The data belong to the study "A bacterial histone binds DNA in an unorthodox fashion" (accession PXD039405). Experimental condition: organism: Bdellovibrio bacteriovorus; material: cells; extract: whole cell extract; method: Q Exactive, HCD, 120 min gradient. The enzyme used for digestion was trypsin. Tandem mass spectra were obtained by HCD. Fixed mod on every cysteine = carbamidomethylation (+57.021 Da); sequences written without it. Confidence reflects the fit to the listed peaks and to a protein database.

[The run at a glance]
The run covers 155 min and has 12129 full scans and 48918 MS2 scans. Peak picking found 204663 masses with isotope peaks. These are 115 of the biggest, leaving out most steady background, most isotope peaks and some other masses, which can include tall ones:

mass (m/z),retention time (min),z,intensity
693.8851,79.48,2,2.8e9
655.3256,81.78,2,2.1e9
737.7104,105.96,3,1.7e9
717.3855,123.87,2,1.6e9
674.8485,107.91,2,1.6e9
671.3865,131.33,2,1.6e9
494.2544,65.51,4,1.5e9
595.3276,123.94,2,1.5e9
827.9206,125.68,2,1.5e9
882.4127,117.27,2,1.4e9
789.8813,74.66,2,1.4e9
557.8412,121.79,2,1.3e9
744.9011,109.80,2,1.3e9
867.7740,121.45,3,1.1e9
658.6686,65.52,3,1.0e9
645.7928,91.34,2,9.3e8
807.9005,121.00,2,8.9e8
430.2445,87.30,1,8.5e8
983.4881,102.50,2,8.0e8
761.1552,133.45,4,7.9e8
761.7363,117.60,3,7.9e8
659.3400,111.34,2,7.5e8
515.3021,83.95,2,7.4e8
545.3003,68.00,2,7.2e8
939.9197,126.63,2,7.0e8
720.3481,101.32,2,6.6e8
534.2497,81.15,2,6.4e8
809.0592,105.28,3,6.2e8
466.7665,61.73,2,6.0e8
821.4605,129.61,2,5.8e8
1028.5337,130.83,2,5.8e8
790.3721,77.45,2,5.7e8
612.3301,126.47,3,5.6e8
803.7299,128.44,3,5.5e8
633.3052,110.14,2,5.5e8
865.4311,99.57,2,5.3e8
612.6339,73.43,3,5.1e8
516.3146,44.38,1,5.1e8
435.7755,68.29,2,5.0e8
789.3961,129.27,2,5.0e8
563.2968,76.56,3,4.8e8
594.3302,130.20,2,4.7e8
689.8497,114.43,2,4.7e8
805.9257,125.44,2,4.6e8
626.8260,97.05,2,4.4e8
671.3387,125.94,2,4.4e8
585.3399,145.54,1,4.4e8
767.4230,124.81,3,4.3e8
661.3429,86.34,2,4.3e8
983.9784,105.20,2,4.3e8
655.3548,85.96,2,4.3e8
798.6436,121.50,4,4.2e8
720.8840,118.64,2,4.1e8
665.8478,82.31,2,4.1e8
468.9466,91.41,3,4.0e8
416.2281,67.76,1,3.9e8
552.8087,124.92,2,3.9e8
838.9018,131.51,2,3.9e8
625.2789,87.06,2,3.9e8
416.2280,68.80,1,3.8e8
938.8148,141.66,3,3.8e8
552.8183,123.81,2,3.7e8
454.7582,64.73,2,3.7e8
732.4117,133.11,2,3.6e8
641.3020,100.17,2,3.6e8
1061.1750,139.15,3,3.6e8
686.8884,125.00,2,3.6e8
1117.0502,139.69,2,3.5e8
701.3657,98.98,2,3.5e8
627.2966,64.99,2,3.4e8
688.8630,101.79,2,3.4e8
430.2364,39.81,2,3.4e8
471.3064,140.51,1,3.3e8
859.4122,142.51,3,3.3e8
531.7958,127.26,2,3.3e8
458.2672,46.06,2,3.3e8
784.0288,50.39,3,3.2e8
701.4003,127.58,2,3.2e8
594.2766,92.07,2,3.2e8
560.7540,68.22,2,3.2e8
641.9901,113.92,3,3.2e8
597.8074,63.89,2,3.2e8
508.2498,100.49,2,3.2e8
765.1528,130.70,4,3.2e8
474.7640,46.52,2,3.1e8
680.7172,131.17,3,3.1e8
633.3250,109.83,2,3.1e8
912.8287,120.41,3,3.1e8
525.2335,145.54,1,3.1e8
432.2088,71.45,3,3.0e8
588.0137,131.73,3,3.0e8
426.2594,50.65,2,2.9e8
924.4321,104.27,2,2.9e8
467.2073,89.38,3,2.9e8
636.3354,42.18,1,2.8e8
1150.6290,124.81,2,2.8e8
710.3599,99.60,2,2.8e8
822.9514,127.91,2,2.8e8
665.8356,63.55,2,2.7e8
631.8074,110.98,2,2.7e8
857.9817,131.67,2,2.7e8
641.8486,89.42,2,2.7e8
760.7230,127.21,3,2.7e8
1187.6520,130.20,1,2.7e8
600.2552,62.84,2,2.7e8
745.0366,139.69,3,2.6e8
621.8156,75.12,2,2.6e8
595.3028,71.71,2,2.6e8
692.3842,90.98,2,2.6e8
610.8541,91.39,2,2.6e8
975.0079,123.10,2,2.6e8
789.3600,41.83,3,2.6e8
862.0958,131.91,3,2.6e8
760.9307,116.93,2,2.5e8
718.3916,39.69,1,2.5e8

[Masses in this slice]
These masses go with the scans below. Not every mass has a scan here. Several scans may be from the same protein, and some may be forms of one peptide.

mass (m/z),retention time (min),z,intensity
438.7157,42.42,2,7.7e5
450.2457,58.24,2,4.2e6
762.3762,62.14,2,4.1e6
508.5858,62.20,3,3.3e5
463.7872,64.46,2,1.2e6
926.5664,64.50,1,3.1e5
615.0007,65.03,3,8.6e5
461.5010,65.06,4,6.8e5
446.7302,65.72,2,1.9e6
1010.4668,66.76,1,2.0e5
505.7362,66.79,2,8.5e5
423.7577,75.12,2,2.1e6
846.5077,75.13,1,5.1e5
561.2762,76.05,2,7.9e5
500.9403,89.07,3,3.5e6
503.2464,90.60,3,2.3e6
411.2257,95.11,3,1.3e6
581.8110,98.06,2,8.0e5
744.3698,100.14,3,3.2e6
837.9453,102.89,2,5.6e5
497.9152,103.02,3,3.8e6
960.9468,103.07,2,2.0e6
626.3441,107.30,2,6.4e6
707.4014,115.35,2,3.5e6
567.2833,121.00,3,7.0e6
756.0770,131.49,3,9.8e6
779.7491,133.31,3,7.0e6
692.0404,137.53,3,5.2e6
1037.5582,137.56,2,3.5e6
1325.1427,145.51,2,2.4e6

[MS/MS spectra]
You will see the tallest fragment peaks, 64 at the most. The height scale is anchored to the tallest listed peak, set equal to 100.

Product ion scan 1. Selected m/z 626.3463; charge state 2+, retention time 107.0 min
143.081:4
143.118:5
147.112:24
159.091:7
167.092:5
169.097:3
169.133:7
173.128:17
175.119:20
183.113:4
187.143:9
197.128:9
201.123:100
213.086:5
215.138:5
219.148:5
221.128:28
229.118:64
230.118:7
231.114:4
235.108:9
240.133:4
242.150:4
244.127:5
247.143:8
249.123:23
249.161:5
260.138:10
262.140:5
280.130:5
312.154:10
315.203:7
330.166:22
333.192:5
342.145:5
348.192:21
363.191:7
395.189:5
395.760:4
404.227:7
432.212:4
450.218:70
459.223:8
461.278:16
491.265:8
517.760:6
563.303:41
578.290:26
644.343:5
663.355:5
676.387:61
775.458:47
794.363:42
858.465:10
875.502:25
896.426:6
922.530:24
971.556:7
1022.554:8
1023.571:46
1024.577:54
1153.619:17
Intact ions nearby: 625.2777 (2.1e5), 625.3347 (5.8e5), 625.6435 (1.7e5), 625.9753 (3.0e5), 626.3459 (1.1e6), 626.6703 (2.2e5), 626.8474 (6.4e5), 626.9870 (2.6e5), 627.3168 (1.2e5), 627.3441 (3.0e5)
Assigned peaks: y1 at 147.112, y2 at 262.140, y3 at 363.191, y4 at 450.218, y5 at 563.303, y6 at 676.387, y7 at 775.458, y8 at 922.530, y9 at 1023.571, b2 at 229.118, b3 at 330.166, y2-H2O at 244.127, y4-H2O at 432.212, b3-H2O at 312.154, b4-H2O at 459.223, a2 at 201.123, internal-FV-CO at 219.148, internal-TF-CO at 221.128, internal-TF-H2O at 231.114, internal-FV at 247.143, internal-TF at 249.123, internal-TFV at 348.192, internal-TFVL at 461.278, y9 iso1 at 1024.577
Likeliest peptide: VETFVLISTDK
Reliability: very high

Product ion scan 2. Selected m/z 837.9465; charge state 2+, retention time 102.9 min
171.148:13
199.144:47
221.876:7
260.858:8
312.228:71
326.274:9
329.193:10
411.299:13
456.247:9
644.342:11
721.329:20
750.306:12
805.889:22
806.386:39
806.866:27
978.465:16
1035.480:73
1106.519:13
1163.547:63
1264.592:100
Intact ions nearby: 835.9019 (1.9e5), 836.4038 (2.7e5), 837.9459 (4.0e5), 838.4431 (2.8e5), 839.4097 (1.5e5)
Assigned peaks: y6 at 721.329, y9 at 978.465, y10 at 1035.480, y11 at 1106.519, y12 at 1163.547, y13 at 1264.592, b2 at 199.144, b3 at 312.228, b4 at 411.299, a2 at 171.148
Likeliest peptide: VVLVTGAGGSIGSELCR
Reliability: very high

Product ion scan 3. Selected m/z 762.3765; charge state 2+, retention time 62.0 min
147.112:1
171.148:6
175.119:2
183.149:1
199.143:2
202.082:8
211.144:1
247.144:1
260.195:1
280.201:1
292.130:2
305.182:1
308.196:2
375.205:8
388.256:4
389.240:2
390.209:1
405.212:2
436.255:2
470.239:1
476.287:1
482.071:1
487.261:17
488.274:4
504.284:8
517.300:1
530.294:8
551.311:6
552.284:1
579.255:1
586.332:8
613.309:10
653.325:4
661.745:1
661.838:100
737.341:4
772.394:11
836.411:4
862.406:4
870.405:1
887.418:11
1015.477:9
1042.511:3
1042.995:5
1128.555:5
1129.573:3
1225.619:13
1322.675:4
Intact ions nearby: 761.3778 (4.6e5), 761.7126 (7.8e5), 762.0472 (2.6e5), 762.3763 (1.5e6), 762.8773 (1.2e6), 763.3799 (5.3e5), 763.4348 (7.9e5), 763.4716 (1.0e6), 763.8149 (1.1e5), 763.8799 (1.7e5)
Assigned peaks: y1 at 175.119, y3 at 390.209, y4 at 487.261, y5 at 586.332, y7 at 772.394, y8 at 887.418, y9 at 1015.477, y10 at 1128.555, y11 at 1225.619, y11++ at 613.309, y12 at 1322.675, y12++ at 661.838, b2 at 202.082, y4-NH3 at 470.239, y12-NH3++ at 653.325, internal-PL-CO at 183.149, internal-PL at 211.144, internal-PPL at 308.196, internal-PPLQ at 436.255
Likeliest peptide: SNPPLQDGEVPTNR
Reliability: very high

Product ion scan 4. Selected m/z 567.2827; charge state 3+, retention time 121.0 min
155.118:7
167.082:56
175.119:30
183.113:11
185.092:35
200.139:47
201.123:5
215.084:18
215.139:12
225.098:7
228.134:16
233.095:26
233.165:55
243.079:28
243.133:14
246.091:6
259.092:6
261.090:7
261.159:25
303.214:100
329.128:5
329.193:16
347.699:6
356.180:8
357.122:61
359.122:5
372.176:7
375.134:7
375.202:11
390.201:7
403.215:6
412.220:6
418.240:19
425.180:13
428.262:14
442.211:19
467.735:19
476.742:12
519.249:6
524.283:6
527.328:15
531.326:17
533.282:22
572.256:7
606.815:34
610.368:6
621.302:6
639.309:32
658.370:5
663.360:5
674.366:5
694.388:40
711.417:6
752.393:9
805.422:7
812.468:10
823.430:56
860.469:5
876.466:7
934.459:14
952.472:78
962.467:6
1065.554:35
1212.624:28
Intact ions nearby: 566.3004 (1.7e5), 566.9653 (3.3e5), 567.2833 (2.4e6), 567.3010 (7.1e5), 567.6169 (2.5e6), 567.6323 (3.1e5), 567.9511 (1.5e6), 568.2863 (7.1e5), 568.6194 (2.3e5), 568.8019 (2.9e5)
Assigned peaks: y1 at 175.119, y2 at 303.214, y3 at 418.240, y4 at 531.326, y5 at 694.388, y5++ at 347.699, y6 at 823.430, y6++ at 412.220, y7 at 952.472, y7++ at 476.742, y8 at 1065.554, y8++ at 533.282, y9 at 1212.624, y9++ at 606.815, y10++ at 663.360, b2 at 261.090, b3 at 375.134, y6-H2O at 805.422, y6-H2O++ at 403.215, y7-H2O at 934.459, y7-H2O++ at 467.735, y8-H2O++ at 524.283, b2-H2O at 243.079, b3-H2O at 357.122, a2 at 233.095, internal-NI-CO at 200.139, internal-LE-CO at 215.139, internal-NI at 228.134, internal-IF-CO at 233.165, internal-LE at 243.133, internal-MN at 246.091, internal-EE at 259.092, internal-IF at 261.159, internal-LEE at 372.176, internal-NIF at 375.202, internal-FLE at 390.201
Likeliest peptide: EMNIFLEEYIDKR
Reliability: very high

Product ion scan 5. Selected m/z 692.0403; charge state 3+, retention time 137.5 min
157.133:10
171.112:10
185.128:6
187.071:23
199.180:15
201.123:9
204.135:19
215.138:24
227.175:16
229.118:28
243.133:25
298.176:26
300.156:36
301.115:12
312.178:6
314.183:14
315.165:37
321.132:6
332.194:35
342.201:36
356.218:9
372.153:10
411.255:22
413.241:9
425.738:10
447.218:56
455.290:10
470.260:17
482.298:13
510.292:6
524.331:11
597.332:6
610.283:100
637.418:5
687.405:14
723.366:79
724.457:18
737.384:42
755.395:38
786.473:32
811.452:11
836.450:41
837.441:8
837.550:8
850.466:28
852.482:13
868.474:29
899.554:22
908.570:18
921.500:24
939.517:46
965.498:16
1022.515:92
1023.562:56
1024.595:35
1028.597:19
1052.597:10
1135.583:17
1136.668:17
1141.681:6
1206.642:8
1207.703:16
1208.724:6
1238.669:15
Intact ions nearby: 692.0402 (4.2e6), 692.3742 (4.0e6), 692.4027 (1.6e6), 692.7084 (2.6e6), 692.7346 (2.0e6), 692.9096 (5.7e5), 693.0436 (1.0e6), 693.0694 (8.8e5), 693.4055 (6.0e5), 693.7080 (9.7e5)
Assigned peaks: y2 at 204.135, y3 at 332.194, y4 at 447.218, y5 at 610.283, y6 at 723.366, y7 at 836.450, y8 at 965.498, y9 at 1022.515, y10 at 1135.583, y11 at 1206.642, b3 at 298.176, b4 at 411.255, b5 at 482.298, b6 at 597.332, b8 at 755.395, b9 at 868.474, b10 at 939.517, b11 at 1052.597, b13 at 1238.669, y3-H2O at 314.183, y3-NH3 at 315.165, b8-H2O at 737.384, b9-H2O at 850.466, b10-H2O at 921.500, internal-IA-CO at 157.133, internal-IG at 171.112, internal-IA at 185.128, internal-AD at 187.071, internal-LI-CO at 199.180, internal-TL at 215.138, internal-LI at 227.175, internal-EL at 243.133, internal-IAD at 300.156, internal-DQG at 301.115, internal-ELL at 356.218, internal-LIAD at 413.241, internal-PLIAD at 510.292
Likeliest peptide: SPLIADGTLAIGELLYDQGK
Reliability: very high
Likely co-fragmented peptide: LDILINGEAIDALSLIVHR (3+), giving b2 at 229.118, y2 at 312.178, b3 at 342.201, b4 at 455.290, y4 at 524.331, y5 at 637.418, y8 at 908.570

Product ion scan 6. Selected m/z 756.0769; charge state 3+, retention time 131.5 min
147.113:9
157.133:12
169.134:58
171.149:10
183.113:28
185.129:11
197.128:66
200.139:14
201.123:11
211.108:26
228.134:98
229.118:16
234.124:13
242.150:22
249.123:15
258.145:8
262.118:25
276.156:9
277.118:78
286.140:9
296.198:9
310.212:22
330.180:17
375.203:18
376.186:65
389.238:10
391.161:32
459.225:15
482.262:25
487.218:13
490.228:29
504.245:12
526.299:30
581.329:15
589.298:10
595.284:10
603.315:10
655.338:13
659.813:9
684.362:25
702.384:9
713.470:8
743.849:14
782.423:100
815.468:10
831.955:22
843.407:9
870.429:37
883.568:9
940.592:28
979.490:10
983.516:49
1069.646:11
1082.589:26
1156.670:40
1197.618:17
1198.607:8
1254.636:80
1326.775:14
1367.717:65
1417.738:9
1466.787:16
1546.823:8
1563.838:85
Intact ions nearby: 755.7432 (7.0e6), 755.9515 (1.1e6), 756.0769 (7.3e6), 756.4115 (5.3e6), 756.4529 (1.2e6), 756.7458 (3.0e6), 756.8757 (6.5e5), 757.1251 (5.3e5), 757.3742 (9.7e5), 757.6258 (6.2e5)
Assigned peaks: y1 at 147.113, y2 at 276.156, y3 at 389.238, y4 at 526.299, y5 at 655.338, y7 at 870.429, y8 at 983.516, y9 at 1082.589, y10 at 1197.618, y11 at 1254.636, y12 at 1367.717, y12++ at 684.362, y13 at 1466.787, y14 at 1563.838, y14++ at 782.423, y15++ at 831.955, b2 at 228.134, b3 at 375.203, b4 at 504.245, b5 at 603.315, b6 at 702.384, y2-H2O at 258.145, y14-NH3 at 1546.823, b2-NH3 at 211.108, b4-NH3 at 487.218, a2 at 200.139, internal-VP-CO at 169.134, internal-VP at 197.128, internal-EV-CO at 201.123, internal-EV at 229.118, internal-NF-CO at 234.124, internal-FE-CO at 249.123, internal-NF at 262.118, internal-FE at 277.118, internal-LGD at 286.140, internal-VVP at 296.198, internal-PVL at 310.212, internal-FEV at 376.186, internal-NFE at 391.161, internal-PVLGD at 482.262, internal-NFEV at 490.228, internal-PVLGDV at 581.329
Likeliest peptide: INFEVVPVLGDVLNTEHLEK via the M+1 peak
Reliability: very high

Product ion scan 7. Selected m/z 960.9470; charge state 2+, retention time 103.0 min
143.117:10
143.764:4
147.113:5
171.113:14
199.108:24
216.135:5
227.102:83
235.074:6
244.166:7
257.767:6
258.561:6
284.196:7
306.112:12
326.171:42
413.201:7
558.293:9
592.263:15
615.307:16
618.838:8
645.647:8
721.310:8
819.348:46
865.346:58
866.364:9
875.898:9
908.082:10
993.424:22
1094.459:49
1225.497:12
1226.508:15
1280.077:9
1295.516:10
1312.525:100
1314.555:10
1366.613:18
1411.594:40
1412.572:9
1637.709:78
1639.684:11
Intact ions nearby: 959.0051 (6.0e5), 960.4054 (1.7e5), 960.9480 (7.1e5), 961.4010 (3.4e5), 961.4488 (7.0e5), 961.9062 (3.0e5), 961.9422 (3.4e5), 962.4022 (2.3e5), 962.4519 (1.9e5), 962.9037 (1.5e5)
Assigned peaks: y1 at 147.113, y5 at 592.263, y6 at 721.310, y8 at 865.346, y9 at 993.424, y10 at 1094.459, y11 at 1225.497, y12 at 1312.525, y13 at 1411.594, y15 at 1637.709, y15++ at 819.348, y16++ at 875.898, b2 at 171.113, b3 at 284.196, y12-NH3 at 1295.516, a2 at 143.117, internal-PE-CO at 199.108, internal-PE at 227.102, internal-PEV at 326.171, internal-PEVS at 413.201, y11 iso1 at 1226.508
Likeliest peptide: GLLPEVSMTQGSESDNEK
Reliability: very high

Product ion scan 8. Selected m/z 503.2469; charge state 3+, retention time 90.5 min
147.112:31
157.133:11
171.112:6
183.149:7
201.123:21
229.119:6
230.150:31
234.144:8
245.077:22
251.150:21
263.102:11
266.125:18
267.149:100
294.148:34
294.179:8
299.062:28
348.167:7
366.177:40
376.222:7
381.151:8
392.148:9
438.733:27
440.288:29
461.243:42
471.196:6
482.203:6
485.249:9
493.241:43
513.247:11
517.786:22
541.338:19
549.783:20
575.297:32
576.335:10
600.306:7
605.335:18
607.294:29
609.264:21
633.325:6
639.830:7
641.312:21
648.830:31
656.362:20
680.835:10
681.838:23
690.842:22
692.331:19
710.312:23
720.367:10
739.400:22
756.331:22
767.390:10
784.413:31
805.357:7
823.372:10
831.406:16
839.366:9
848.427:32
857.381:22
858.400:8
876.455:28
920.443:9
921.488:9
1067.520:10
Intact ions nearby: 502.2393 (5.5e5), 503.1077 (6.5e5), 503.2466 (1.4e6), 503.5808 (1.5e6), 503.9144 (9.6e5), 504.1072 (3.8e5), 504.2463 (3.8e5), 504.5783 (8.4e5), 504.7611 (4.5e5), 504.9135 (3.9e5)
Assigned peaks: y1 at 147.112, y2 at 294.148, y5 at 605.335, y6 at 720.367, y7 at 848.427, y8++ at 493.241, y9++ at 549.783, y10++ at 607.294, y11++ at 680.835, y2-CH4SO at 230.150, y4-CH4SO at 440.288, y5-CH4SO at 541.338, y6-CH4SO at 656.362, y7-NH3 at 831.406, y8-CH4SO++ at 461.243, y9-CH4SO++ at 517.786, y10-CH4SO++ at 575.297, y11-CH4SO++ at 648.830, a2 at 267.149, internal-DLH at 366.177, internal-HQD at 381.151, internal-HQDT at 482.203, internal-FDLH at 513.247
Likeliest peptide: FFDLHQDTPLM[+15.9949]K
Reliability: very high

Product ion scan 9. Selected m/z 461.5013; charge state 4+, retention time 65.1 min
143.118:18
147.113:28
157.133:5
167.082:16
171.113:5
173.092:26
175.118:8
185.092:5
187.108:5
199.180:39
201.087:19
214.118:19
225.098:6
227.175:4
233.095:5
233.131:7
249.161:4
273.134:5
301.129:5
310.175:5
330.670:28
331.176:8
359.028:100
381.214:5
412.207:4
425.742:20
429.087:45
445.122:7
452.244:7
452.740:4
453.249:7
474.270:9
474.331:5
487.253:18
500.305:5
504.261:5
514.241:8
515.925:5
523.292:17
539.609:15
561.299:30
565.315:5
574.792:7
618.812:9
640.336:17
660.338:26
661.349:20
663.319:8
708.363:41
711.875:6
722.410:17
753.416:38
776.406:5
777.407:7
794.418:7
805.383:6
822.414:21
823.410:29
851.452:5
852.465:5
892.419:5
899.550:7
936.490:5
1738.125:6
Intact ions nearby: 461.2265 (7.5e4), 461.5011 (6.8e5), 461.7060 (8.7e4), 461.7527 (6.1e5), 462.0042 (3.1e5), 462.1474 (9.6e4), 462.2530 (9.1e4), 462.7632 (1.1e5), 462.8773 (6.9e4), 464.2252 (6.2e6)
Assigned peaks: y1 at 147.113, y2 at 310.175, y3 at 381.214, y4 at 452.244, y5 at 523.292, y6 at 660.338, y6++ at 330.670, y7 at 823.410, y7++ at 412.207, y8 at 936.490, y12++ at 661.349, y14+++ at 515.925, y15+++ at 539.609, b2 at 227.175, y10-NH3++ at 574.792, a2 at 199.180
Likeliest peptide: IIASHGVQTIYHAAAYK
Reliability: very high
Likely co-fragmented peptide: VNFSEVAR (2+), giving y1 at 175.118, b2 at 214.118, y4 at 474.270, y5 at 561.299, y6 at 708.363, y7 at 822.414

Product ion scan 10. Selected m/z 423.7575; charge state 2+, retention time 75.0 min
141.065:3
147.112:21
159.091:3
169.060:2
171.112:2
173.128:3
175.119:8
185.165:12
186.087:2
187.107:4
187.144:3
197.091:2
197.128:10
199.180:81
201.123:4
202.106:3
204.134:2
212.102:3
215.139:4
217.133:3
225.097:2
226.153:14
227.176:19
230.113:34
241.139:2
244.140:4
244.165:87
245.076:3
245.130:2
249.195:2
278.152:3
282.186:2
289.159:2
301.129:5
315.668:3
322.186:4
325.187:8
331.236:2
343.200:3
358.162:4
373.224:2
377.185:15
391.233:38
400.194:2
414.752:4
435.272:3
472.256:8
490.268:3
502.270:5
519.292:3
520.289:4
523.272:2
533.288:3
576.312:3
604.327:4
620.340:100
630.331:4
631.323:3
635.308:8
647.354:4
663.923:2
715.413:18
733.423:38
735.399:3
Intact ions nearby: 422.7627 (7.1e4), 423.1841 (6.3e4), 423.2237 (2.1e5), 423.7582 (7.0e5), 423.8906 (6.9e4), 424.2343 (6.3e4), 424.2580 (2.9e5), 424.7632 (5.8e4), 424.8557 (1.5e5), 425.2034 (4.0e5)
Assigned peaks: y1 at 147.112, y2 at 244.165, y3 at 391.233, y4 at 519.292, y5 at 620.340, y6 at 733.423, b2 at 227.176, y2-H2O at 226.153, y3-H2O at 373.224, y4-NH3 at 502.270, y6-H2O at 715.413, a2 at 199.180, precursor-H2O++ at 414.752, internal-LT-CO at 187.144, internal-LT-H2O at 197.128, internal-TQ-H2O at 212.102, internal-LT at 215.139, internal-FP-CO at 217.133, internal-TQ at 230.113, internal-FP at 245.130, internal-LTQ-H2O at 325.187, internal-LTQ at 343.200, internal-TQF at 377.185, internal-LTQF at 490.268
Likeliest peptide: LLTQFPK
Reliability: very high

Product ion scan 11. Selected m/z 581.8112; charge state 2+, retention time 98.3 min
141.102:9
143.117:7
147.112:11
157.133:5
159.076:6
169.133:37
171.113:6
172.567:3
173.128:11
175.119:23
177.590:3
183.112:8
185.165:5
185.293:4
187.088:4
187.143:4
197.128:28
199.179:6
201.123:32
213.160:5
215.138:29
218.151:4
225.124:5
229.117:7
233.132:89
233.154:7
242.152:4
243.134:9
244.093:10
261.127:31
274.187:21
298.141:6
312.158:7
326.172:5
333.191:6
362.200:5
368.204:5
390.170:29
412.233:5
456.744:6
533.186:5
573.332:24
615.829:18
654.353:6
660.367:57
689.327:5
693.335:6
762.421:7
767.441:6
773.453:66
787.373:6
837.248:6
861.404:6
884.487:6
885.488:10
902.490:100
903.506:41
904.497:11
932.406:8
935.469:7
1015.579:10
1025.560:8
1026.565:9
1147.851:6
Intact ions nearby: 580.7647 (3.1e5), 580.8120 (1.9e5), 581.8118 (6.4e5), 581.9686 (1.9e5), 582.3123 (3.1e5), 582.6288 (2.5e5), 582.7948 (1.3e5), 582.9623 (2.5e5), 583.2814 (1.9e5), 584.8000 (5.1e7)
Assigned peaks: y1 at 175.119, y2 at 274.187, y5 at 573.332, y6 at 660.367, y7 at 773.453, y8 at 902.490, y9 at 1015.579, b2 at 261.127, b3 at 390.170, y8-H2O at 884.487, b2-CH4SO at 197.128, b3-CH4SO at 326.172, a2 at 233.132, internal-GL-CO at 143.117, internal-GL at 171.113, internal-LS-CO at 173.128, internal-LS-H2O at 183.112, internal-LS at 201.123, internal-IE-CO at 215.138, internal-IE-H2O at 225.124, internal-EV at 229.117, internal-IE at 243.134
Likeliest peptide: M[+15.9949]IELSGLEVR
Reliability: very high

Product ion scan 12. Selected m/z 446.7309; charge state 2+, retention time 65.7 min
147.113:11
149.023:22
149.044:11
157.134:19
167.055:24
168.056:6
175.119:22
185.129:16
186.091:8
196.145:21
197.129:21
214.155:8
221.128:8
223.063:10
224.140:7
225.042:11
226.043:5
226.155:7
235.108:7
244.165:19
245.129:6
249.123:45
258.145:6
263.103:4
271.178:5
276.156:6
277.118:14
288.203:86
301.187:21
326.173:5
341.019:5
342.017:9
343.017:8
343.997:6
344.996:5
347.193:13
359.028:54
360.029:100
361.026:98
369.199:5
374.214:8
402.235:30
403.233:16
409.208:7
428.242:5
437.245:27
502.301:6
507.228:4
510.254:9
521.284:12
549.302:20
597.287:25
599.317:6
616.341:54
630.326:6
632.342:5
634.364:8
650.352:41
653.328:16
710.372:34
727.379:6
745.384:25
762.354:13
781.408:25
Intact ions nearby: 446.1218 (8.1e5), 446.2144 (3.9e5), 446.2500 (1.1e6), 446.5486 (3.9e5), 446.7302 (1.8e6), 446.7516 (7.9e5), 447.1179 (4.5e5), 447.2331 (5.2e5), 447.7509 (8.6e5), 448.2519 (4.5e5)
Assigned peaks: y1 at 175.119, y2 at 288.203, y3 at 403.233, y4 at 502.301, y5 at 616.341, y6 at 745.384, b2 at 277.118, y2-NH3 at 271.178, y5-NH3 at 599.317, y6-H2O at 727.379, a2 at 249.123
Likeliest peptide: FENVDIR
Reliability: very high
Likely co-fragmented peptide: QLTFTGPK (2+), giving y1 at 147.113, y2 at 244.165, y3 at 301.187, y4 at 402.235, y5 at 549.302, y6 at 650.352

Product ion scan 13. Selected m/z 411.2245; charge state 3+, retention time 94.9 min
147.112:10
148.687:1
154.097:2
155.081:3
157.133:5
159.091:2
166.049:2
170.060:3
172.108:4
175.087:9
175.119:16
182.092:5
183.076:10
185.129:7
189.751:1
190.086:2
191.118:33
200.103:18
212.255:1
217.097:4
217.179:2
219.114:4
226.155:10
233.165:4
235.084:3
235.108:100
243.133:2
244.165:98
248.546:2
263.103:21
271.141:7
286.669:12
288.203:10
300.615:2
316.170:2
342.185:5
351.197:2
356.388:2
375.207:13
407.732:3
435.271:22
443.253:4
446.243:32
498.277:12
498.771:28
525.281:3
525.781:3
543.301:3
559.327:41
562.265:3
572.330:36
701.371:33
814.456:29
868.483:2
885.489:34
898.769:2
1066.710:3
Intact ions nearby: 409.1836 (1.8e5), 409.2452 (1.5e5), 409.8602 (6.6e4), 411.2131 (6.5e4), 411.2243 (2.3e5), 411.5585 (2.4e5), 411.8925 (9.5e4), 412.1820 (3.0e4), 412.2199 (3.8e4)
Assigned peaks: y1 at 175.119, y2 at 288.203, y3 at 435.271, y4 at 572.330, y4++ at 286.669, y5 at 701.371, y6 at 814.456, y6++ at 407.732, y7 at 885.489, y7++ at 443.253, b2 at 219.114, y5-H2O++ at 342.185, y8-H2O++ at 498.277, y8-NH3++ at 498.771, a2 at 191.118, internal-AQA at 271.141
Likeliest peptide: FAQALEHFLR
Reliability: very high

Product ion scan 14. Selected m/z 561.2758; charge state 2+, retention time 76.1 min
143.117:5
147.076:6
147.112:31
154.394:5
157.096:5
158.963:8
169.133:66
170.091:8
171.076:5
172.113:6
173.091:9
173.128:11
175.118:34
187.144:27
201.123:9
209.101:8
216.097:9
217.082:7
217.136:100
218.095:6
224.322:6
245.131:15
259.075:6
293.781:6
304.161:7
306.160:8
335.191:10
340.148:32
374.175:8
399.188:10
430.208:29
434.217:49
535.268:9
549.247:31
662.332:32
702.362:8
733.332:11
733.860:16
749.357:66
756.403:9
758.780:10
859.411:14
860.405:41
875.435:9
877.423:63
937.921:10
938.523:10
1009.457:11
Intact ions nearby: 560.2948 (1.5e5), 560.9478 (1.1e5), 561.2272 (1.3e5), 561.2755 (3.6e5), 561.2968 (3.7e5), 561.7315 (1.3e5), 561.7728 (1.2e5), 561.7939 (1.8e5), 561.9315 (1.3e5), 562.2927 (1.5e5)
Assigned peaks: y1 at 175.118, y2 at 306.160, y3 at 434.217, y4 at 549.247, y5 at 662.332, y6 at 749.357, y7 at 877.423, b2 at 245.131, y7-H2O at 859.411, y7-NH3 at 860.405, y7-H2O++ at 430.208, a2 at 217.136, internal-SL-CO at 173.128, internal-SL at 201.123, internal-QS at 216.097
Likeliest peptide: LMQSLDQMR
Reliability: very high

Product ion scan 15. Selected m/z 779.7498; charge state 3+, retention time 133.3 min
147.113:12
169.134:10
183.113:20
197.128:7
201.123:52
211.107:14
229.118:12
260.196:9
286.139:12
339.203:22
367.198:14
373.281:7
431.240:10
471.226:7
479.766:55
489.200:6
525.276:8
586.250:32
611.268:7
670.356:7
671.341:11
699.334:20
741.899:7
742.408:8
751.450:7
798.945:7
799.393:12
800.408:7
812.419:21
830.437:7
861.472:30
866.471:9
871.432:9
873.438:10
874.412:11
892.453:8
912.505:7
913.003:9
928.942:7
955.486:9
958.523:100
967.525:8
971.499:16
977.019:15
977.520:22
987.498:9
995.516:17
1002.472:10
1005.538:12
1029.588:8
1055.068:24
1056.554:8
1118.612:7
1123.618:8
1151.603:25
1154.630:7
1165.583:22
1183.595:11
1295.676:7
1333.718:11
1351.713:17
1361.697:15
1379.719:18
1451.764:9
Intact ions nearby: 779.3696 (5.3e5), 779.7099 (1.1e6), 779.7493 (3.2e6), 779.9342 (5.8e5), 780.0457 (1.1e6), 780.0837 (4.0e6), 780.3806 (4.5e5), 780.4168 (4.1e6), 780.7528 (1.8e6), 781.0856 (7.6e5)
Assigned peaks: y1 at 147.113, y2 at 260.196, y3 at 373.281, y7 at 861.472, y7++ at 431.240, y8 at 958.523, y8++ at 479.766, y13++ at 741.899, y16++ at 912.505, y17++ at 977.019, y19++ at 1055.068, b2 at 229.118, b3 at 286.139, b11 at 1183.595, b13 at 1379.719, b2-H2O at 211.107, b4-H2O at 367.198, b6-H2O at 611.268, b11-H2O at 1165.583, b13-H2O at 1361.697, a2 at 201.123, a13 at 1351.713, internal-PV-CO at 169.134, internal-PV at 197.128, internal-PPFE at 471.226, internal-PFED at 489.200, internal-PPFED at 586.250, internal-PPFEDL at 699.334, y16++ iso1 at 913.003, y17++ iso1 at 977.520
Likeliest peptide: EVGVEDLLGRDPVPPFEDLIK
Reliability: very high

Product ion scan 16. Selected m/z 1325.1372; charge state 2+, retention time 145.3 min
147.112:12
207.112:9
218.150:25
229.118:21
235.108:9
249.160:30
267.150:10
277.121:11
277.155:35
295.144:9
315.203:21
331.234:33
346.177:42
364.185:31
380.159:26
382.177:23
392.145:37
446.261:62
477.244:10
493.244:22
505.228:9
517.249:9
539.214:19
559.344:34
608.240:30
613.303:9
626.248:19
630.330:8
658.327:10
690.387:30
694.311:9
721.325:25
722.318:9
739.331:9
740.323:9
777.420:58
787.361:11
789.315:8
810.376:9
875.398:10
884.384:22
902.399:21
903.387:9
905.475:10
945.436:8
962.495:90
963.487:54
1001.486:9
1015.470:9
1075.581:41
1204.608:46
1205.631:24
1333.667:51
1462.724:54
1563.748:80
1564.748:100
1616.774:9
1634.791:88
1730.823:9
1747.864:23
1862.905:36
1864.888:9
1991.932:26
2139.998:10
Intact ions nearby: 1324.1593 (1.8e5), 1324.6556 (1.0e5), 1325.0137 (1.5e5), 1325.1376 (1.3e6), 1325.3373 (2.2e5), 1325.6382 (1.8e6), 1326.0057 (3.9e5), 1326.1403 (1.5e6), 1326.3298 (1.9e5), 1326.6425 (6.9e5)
Assigned peaks: y1 at 147.112, y2 at 218.150, y3 at 331.234, y4 at 446.261, y5 at 559.344, y6 at 690.387, y7 at 777.420, y8 at 905.475, y9 at 962.495, y10 at 1075.581, y11 at 1204.608, y12 at 1333.667, y13 at 1462.724, y14 at 1563.748, y15 at 1634.791, y16 at 1747.864, y17 at 1862.905, y18 at 1991.932, b2 at 277.155, b3 at 364.185, b5 at 658.327, b6 at 787.361, b7 at 902.399, b8 at 1015.470, y15-H2O at 1616.774, y16-NH3 at 1730.823, b3-H2O at 346.177, b4-H2O at 493.244, b7-H2O at 884.384, a2 at 249.160, a5 at 630.330, internal-SF-CO at 207.112, internal-DL at 229.118, internal-SF at 235.108, internal-FF-CO at 267.150, internal-FF at 295.144, internal-SFF at 382.177, internal-FED at 392.145, internal-FEDL at 505.228, internal-FFED at 539.214, y14 iso1 at 1564.748
Likeliest peptide: LYSFFEDLATEEELGQSMIDLAK
Reliability: very high

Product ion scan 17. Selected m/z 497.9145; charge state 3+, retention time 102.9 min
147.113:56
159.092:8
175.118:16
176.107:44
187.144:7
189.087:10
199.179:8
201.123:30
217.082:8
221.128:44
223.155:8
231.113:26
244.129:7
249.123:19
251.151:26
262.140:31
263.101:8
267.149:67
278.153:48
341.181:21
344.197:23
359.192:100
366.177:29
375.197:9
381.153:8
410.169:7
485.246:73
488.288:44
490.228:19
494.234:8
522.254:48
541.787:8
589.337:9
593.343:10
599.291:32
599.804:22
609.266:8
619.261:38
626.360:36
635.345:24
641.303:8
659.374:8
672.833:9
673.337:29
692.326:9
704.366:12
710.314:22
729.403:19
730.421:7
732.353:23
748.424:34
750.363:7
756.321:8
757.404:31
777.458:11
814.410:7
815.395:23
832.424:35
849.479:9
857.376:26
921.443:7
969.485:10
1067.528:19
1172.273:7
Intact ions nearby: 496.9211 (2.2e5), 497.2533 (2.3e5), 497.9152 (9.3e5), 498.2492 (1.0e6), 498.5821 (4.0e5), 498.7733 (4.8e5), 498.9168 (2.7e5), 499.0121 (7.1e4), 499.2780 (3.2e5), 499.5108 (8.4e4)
Against scan 8, this peptide measures about 16.00 Da lighter. Shared peaks include scan 8's y1. Moved by the same mass, divided by the ion's charge: that scan's y2 to 278.153, y5 to 589.337, y6 to 704.366, y7 to 832.424, y8++ to 485.246.
Assigned peaks: y1 at 147.113, y2 at 278.153, y4 at 488.288, y5 at 589.337, y6 at 704.366, y7 at 832.424, y8 at 969.485, y8++ at 485.246, y9++ at 541.787, y11++ at 672.833, b3 at 410.169, y7-H2O at 814.410, y7-NH3 at 815.395, a2 at 267.149, internal-DLH at 366.177, internal-HQD at 381.153, internal-DLHQ at 494.234
Likeliest peptide: FFDLHQDTPLMK
Reliability: very high
Likely co-fragmented peptide: DRIGLAMIEDAER (3+), giving y1 at 175.118, y3 at 375.197, y4 at 490.228, b6 at 626.360, y6 at 732.353, b7 at 757.404

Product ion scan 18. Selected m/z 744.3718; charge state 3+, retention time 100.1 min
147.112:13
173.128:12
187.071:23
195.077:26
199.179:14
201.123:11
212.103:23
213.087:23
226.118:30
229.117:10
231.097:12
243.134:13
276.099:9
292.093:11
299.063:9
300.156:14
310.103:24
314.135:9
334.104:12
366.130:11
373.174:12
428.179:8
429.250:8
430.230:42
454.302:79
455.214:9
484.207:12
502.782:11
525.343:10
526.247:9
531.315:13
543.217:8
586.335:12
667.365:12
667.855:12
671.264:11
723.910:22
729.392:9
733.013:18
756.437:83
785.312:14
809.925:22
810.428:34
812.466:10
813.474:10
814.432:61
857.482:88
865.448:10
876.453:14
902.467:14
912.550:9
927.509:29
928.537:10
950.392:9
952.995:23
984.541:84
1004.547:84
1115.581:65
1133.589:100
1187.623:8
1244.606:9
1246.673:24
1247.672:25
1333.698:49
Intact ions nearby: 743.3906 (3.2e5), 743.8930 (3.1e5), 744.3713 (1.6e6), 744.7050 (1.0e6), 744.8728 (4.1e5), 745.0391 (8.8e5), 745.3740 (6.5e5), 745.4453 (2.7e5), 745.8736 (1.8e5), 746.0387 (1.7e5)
Assigned peaks: y1 at 147.112, y4 at 430.230, y5 at 586.335, y7 at 756.437, y8 at 857.482, y8++ at 429.250, y9 at 1004.547, y9++ at 502.782, y10 at 1133.589, y11 at 1246.673, y12 at 1333.698, y12++ at 667.365, y13++ at 723.910, y15++ at 809.925, y17++ at 902.467, y18++ at 952.995, b2 at 212.103, b4 at 428.179, b8 at 785.312, y10-H2O at 1115.581, y16-NH3++ at 865.448, b2-NH3 at 195.077, b3-NH3 at 310.103, internal-IS-CO at 173.128, internal-IS at 201.123, internal-PD at 213.087, internal-DI at 229.117, internal-IE at 243.134, internal-PDT at 314.135, internal-GDIS at 373.174, y15++ iso1 at 810.428, y11 iso1 at 1247.672
Likeliest peptide: NPDTGQGDISIEFTGLRPGEK
Reliability: very high
Likely co-fragmented peptide: GEIAGM[+15.9949]VGMVAPPLK (2+), giving b2 at 187.071, b3 at 300.156, y4 at 454.302, y5 at 525.343, y8 at 812.466

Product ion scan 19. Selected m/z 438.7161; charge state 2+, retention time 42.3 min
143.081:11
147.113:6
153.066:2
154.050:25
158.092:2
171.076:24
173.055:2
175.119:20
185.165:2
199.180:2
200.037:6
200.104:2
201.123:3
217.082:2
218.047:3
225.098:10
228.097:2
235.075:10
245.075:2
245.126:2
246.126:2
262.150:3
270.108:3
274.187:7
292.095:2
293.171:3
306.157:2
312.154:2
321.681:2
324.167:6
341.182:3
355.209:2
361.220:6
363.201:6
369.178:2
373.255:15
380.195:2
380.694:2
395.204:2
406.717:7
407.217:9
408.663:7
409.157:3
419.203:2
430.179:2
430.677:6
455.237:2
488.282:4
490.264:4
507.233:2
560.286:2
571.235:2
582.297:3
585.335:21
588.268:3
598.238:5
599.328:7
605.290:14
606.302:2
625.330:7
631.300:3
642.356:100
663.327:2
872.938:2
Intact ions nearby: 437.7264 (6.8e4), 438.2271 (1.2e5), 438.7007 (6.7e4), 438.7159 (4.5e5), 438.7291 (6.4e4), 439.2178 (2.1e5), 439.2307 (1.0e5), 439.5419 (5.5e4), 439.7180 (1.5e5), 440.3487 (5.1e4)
Assigned peaks: y1 at 175.119, y2 at 274.187, y3 at 373.255, y4 at 488.282, y5 at 585.335, y5++ at 293.171, y6 at 642.356, y6++ at 321.681, y7++ at 395.204, b2 at 235.075, b3 at 292.095, y1-NH3 at 158.092, y6-NH3 at 625.330, y7-CH4SO++ at 363.201, b2-CH4SO at 171.076, b3-CH4SO at 228.097, precursor-CH4SO++ at 406.717, internal-GPD at 270.108, internal-PDV at 312.154, internal-GPDV at 369.178
Likeliest peptide: SM[+15.9949]GPDVVR
Reliability: very high

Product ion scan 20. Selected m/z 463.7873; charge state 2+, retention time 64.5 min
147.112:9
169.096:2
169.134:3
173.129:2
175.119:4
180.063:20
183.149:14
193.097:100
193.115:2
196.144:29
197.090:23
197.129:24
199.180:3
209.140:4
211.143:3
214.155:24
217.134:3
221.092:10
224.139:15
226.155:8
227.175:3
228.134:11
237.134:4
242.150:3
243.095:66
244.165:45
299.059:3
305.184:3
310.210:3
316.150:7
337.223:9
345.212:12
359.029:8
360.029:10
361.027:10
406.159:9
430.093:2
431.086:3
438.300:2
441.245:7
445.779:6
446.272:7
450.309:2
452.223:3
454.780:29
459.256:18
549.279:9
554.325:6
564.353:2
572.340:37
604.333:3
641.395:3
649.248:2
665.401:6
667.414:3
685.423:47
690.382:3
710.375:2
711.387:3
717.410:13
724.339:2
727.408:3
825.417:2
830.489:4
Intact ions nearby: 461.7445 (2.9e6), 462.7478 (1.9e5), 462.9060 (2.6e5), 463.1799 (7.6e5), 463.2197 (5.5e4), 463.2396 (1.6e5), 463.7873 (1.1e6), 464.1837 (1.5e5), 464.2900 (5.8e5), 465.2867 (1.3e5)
Assigned peaks: y1 at 147.112, y2 at 244.165, y3 at 345.212, y4 at 459.256, y5 at 572.340, y6 at 685.423, b2 at 242.150, y2-H2O at 226.155, y4-H2O at 441.245, y5-H2O at 554.325, y6-H2O at 667.414, b2-H2O at 224.139, b3-H2O at 337.223, b4-H2O at 450.309, b5-H2O at 564.353, b6-H2O at 665.401, a2 at 214.155, precursor-H2O++ at 454.780
Likeliest peptide: QIILNTPK
Reliability: very high

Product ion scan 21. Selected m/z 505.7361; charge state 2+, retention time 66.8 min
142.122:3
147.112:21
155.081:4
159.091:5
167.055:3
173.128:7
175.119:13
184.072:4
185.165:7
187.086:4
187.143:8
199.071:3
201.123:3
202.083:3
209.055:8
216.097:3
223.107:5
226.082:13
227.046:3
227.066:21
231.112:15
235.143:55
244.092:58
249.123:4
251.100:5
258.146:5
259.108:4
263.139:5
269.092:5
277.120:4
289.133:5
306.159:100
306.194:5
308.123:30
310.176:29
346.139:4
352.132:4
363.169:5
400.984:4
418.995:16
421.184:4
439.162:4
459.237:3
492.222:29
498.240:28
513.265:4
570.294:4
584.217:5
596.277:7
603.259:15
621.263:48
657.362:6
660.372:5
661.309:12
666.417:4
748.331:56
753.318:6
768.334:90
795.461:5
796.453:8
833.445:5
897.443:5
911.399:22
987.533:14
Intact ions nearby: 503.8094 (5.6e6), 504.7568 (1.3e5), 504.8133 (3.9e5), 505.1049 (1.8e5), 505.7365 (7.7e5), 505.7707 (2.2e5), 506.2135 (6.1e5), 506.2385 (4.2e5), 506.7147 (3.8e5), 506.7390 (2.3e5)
Assigned peaks: y1 at 147.112, y2 at 310.176, y4 at 498.240, y5 at 661.309, y6 at 748.331, y7 at 911.399, b2 at 263.139, a2 at 235.143, internal-SYG at 308.123, internal-YGM at 352.132, internal-SYGM at 439.162
Likeliest peptide: VYSYGMYK
Reliability: very high
Likely co-fragmented peptide: DQFEADMR (2+), giving y1 at 175.119, b2 at 244.092, y2 at 306.159, y3 at 421.184, y4 at 492.222, y5 at 621.263, y6 at 768.334

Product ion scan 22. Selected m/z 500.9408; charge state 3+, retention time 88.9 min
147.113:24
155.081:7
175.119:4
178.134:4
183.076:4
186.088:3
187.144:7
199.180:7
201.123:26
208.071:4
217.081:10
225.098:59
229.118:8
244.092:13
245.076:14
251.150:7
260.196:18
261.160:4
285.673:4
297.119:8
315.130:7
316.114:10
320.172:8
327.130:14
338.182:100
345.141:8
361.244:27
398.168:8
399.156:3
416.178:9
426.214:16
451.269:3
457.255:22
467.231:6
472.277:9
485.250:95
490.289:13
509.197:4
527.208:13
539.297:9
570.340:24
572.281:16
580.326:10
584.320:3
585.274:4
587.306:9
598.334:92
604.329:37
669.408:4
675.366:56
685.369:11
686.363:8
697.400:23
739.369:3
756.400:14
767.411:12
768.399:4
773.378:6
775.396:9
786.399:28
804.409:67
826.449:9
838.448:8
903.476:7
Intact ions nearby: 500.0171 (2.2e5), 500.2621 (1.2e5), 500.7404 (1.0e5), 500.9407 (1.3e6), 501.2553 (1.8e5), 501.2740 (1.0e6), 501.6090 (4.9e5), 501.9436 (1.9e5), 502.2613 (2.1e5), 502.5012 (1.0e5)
Assigned peaks: y1 at 147.113, y2 at 260.196, y3 at 361.244, y4 at 490.289, y5 at 604.329, y6 at 675.366, y7 at 804.409, y8 at 903.476, b2 at 225.098, b3 at 338.182, b4 at 485.250, b5 at 598.334, b6 at 697.400, b7 at 826.449, y4-H2O at 472.277, y5-NH3 at 587.306, y7-H2O at 786.399, b3-H2O at 320.172, b5-H2O at 580.326, a4 at 457.255, a5 at 570.340, a6 at 669.408, internal-AN at 186.088, internal-VE-CO at 201.123, internal-VE at 229.118, internal-NE at 244.092, internal-HL at 251.150, internal-LF at 261.160, internal-EAN-H2O at 297.119, internal-EAN at 315.130, internal-NET-H2O at 327.130, internal-NET at 345.141, internal-ANET at 416.178
Likeliest peptide: SHLFLVEANETLK
Reliability: very high

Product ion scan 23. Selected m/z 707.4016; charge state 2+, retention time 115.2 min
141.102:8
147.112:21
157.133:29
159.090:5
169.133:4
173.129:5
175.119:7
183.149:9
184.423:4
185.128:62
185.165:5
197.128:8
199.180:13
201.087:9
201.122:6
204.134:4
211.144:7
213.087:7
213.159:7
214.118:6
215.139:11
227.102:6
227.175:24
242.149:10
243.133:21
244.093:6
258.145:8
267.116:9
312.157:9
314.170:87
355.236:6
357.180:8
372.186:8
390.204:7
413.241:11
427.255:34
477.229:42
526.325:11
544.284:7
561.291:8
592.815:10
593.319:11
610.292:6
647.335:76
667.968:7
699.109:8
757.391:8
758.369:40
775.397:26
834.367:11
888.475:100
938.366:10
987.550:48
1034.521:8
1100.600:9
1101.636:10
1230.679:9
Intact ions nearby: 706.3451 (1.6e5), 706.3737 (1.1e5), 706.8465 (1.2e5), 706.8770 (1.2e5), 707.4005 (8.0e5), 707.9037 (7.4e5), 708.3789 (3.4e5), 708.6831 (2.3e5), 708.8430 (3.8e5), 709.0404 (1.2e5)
Assigned peaks: y1 at 147.112, y3 at 390.204, y4 at 477.229, y6 at 647.335, y7 at 775.397, y8 at 888.475, y9 at 987.550, b2 at 185.128, b3 at 314.170, b4 at 427.255, b5 at 526.325, y3-H2O at 372.186, y7-H2O at 757.391, y7-NH3 at 758.369, a2 at 157.133, internal-LS-CO at 173.129, internal-LV-CO at 185.165, internal-AE at 201.087, internal-LS at 201.122, internal-LV at 213.159, internal-EL-CO at 215.139, internal-LQ at 242.149, internal-EL at 243.133, internal-QD at 244.093, internal-GLS at 258.145, internal-AELV at 413.241
Likeliest peptide: LAELVLQGLSQDK
Reliability: very high

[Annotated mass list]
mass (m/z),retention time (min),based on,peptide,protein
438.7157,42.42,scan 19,SM[+15.9949]GPDVVR,agmU
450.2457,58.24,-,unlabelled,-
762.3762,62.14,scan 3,SNPPLQDGEVPTNR,agmU
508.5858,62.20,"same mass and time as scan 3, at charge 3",SNPPLQDGEVPTNR,agmU
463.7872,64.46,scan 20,QIILNTPK,wbpM
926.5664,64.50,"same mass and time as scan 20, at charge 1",QIILNTPK,wbpM
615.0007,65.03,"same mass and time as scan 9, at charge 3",IIASHGVQTIYHAAAYK,wbpM
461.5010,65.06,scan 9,IIASHGVQTIYHAAAYK,wbpM
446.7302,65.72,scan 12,FENVDIR,wbpM
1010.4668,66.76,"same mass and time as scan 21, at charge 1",VYSYGMYK,agmU
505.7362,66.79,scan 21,VYSYGMYK,agmU
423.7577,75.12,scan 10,LLTQFPK,agmU
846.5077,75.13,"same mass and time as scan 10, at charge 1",LLTQFPK,agmU
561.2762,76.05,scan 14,LMQSLDQMR,wbpM
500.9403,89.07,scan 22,SHLFLVEANETLK,agmU
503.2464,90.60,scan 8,FFDLHQDTPLM[+15.9949]K,agmU
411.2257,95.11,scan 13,FAQALEHFLR,agmU
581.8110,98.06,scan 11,M[+15.9949]IELSGLEVR,wbpM
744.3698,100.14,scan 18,NPDTGQGDISIEFTGLRPGEK,wbpM
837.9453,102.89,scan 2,VVLVTGAGGSIGSELCR,wbpM
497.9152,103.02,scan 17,FFDLHQDTPLMK,agmU
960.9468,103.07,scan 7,GLLPEVSMTQGSESDNEK,agmU
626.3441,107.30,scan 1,VETFVLISTDK,wbpM
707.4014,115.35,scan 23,LAELVLQGLSQDK,wbpM
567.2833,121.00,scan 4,EMNIFLEEYIDKR,agmU
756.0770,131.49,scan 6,INFEVVPVLGDVLNTEHLEK via the M+1 peak,wbpM
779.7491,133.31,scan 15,EVGVEDLLGRDPVPPFEDLIK,wbpM
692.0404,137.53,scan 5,SPLIADGTLAIGELLYDQGK,agmU
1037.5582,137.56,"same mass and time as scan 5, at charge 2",SPLIADGTLAIGELLYDQGK,agmU
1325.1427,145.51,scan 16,LYSFFEDLATEEELGQSMIDLAK,agmU

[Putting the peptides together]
- Scans 1, 2, 6, 9, 11, 12, 14, 15, 18, 20 and 23: 11 peptides of Nucleotide sugar epimerase/dehydratase (wbpM, Q6MMD5). These scans cover residues 238-244, 266-286, 293-317, 341-377, 409-419, 433-445, 531-561 and 593-601 of its 626 residues.
- Scans 3, 4, 5, 7, 8, 10, 13, 16, 17, 19, 21 and 22: 11 peptides of Adventurous gliding motility protein U (agmU, Q6MMZ1). These scans cover residues 27-44, 97-108, 170-206, 215-222, 246-259, 283-305 and 315-348 of its 1237 residues.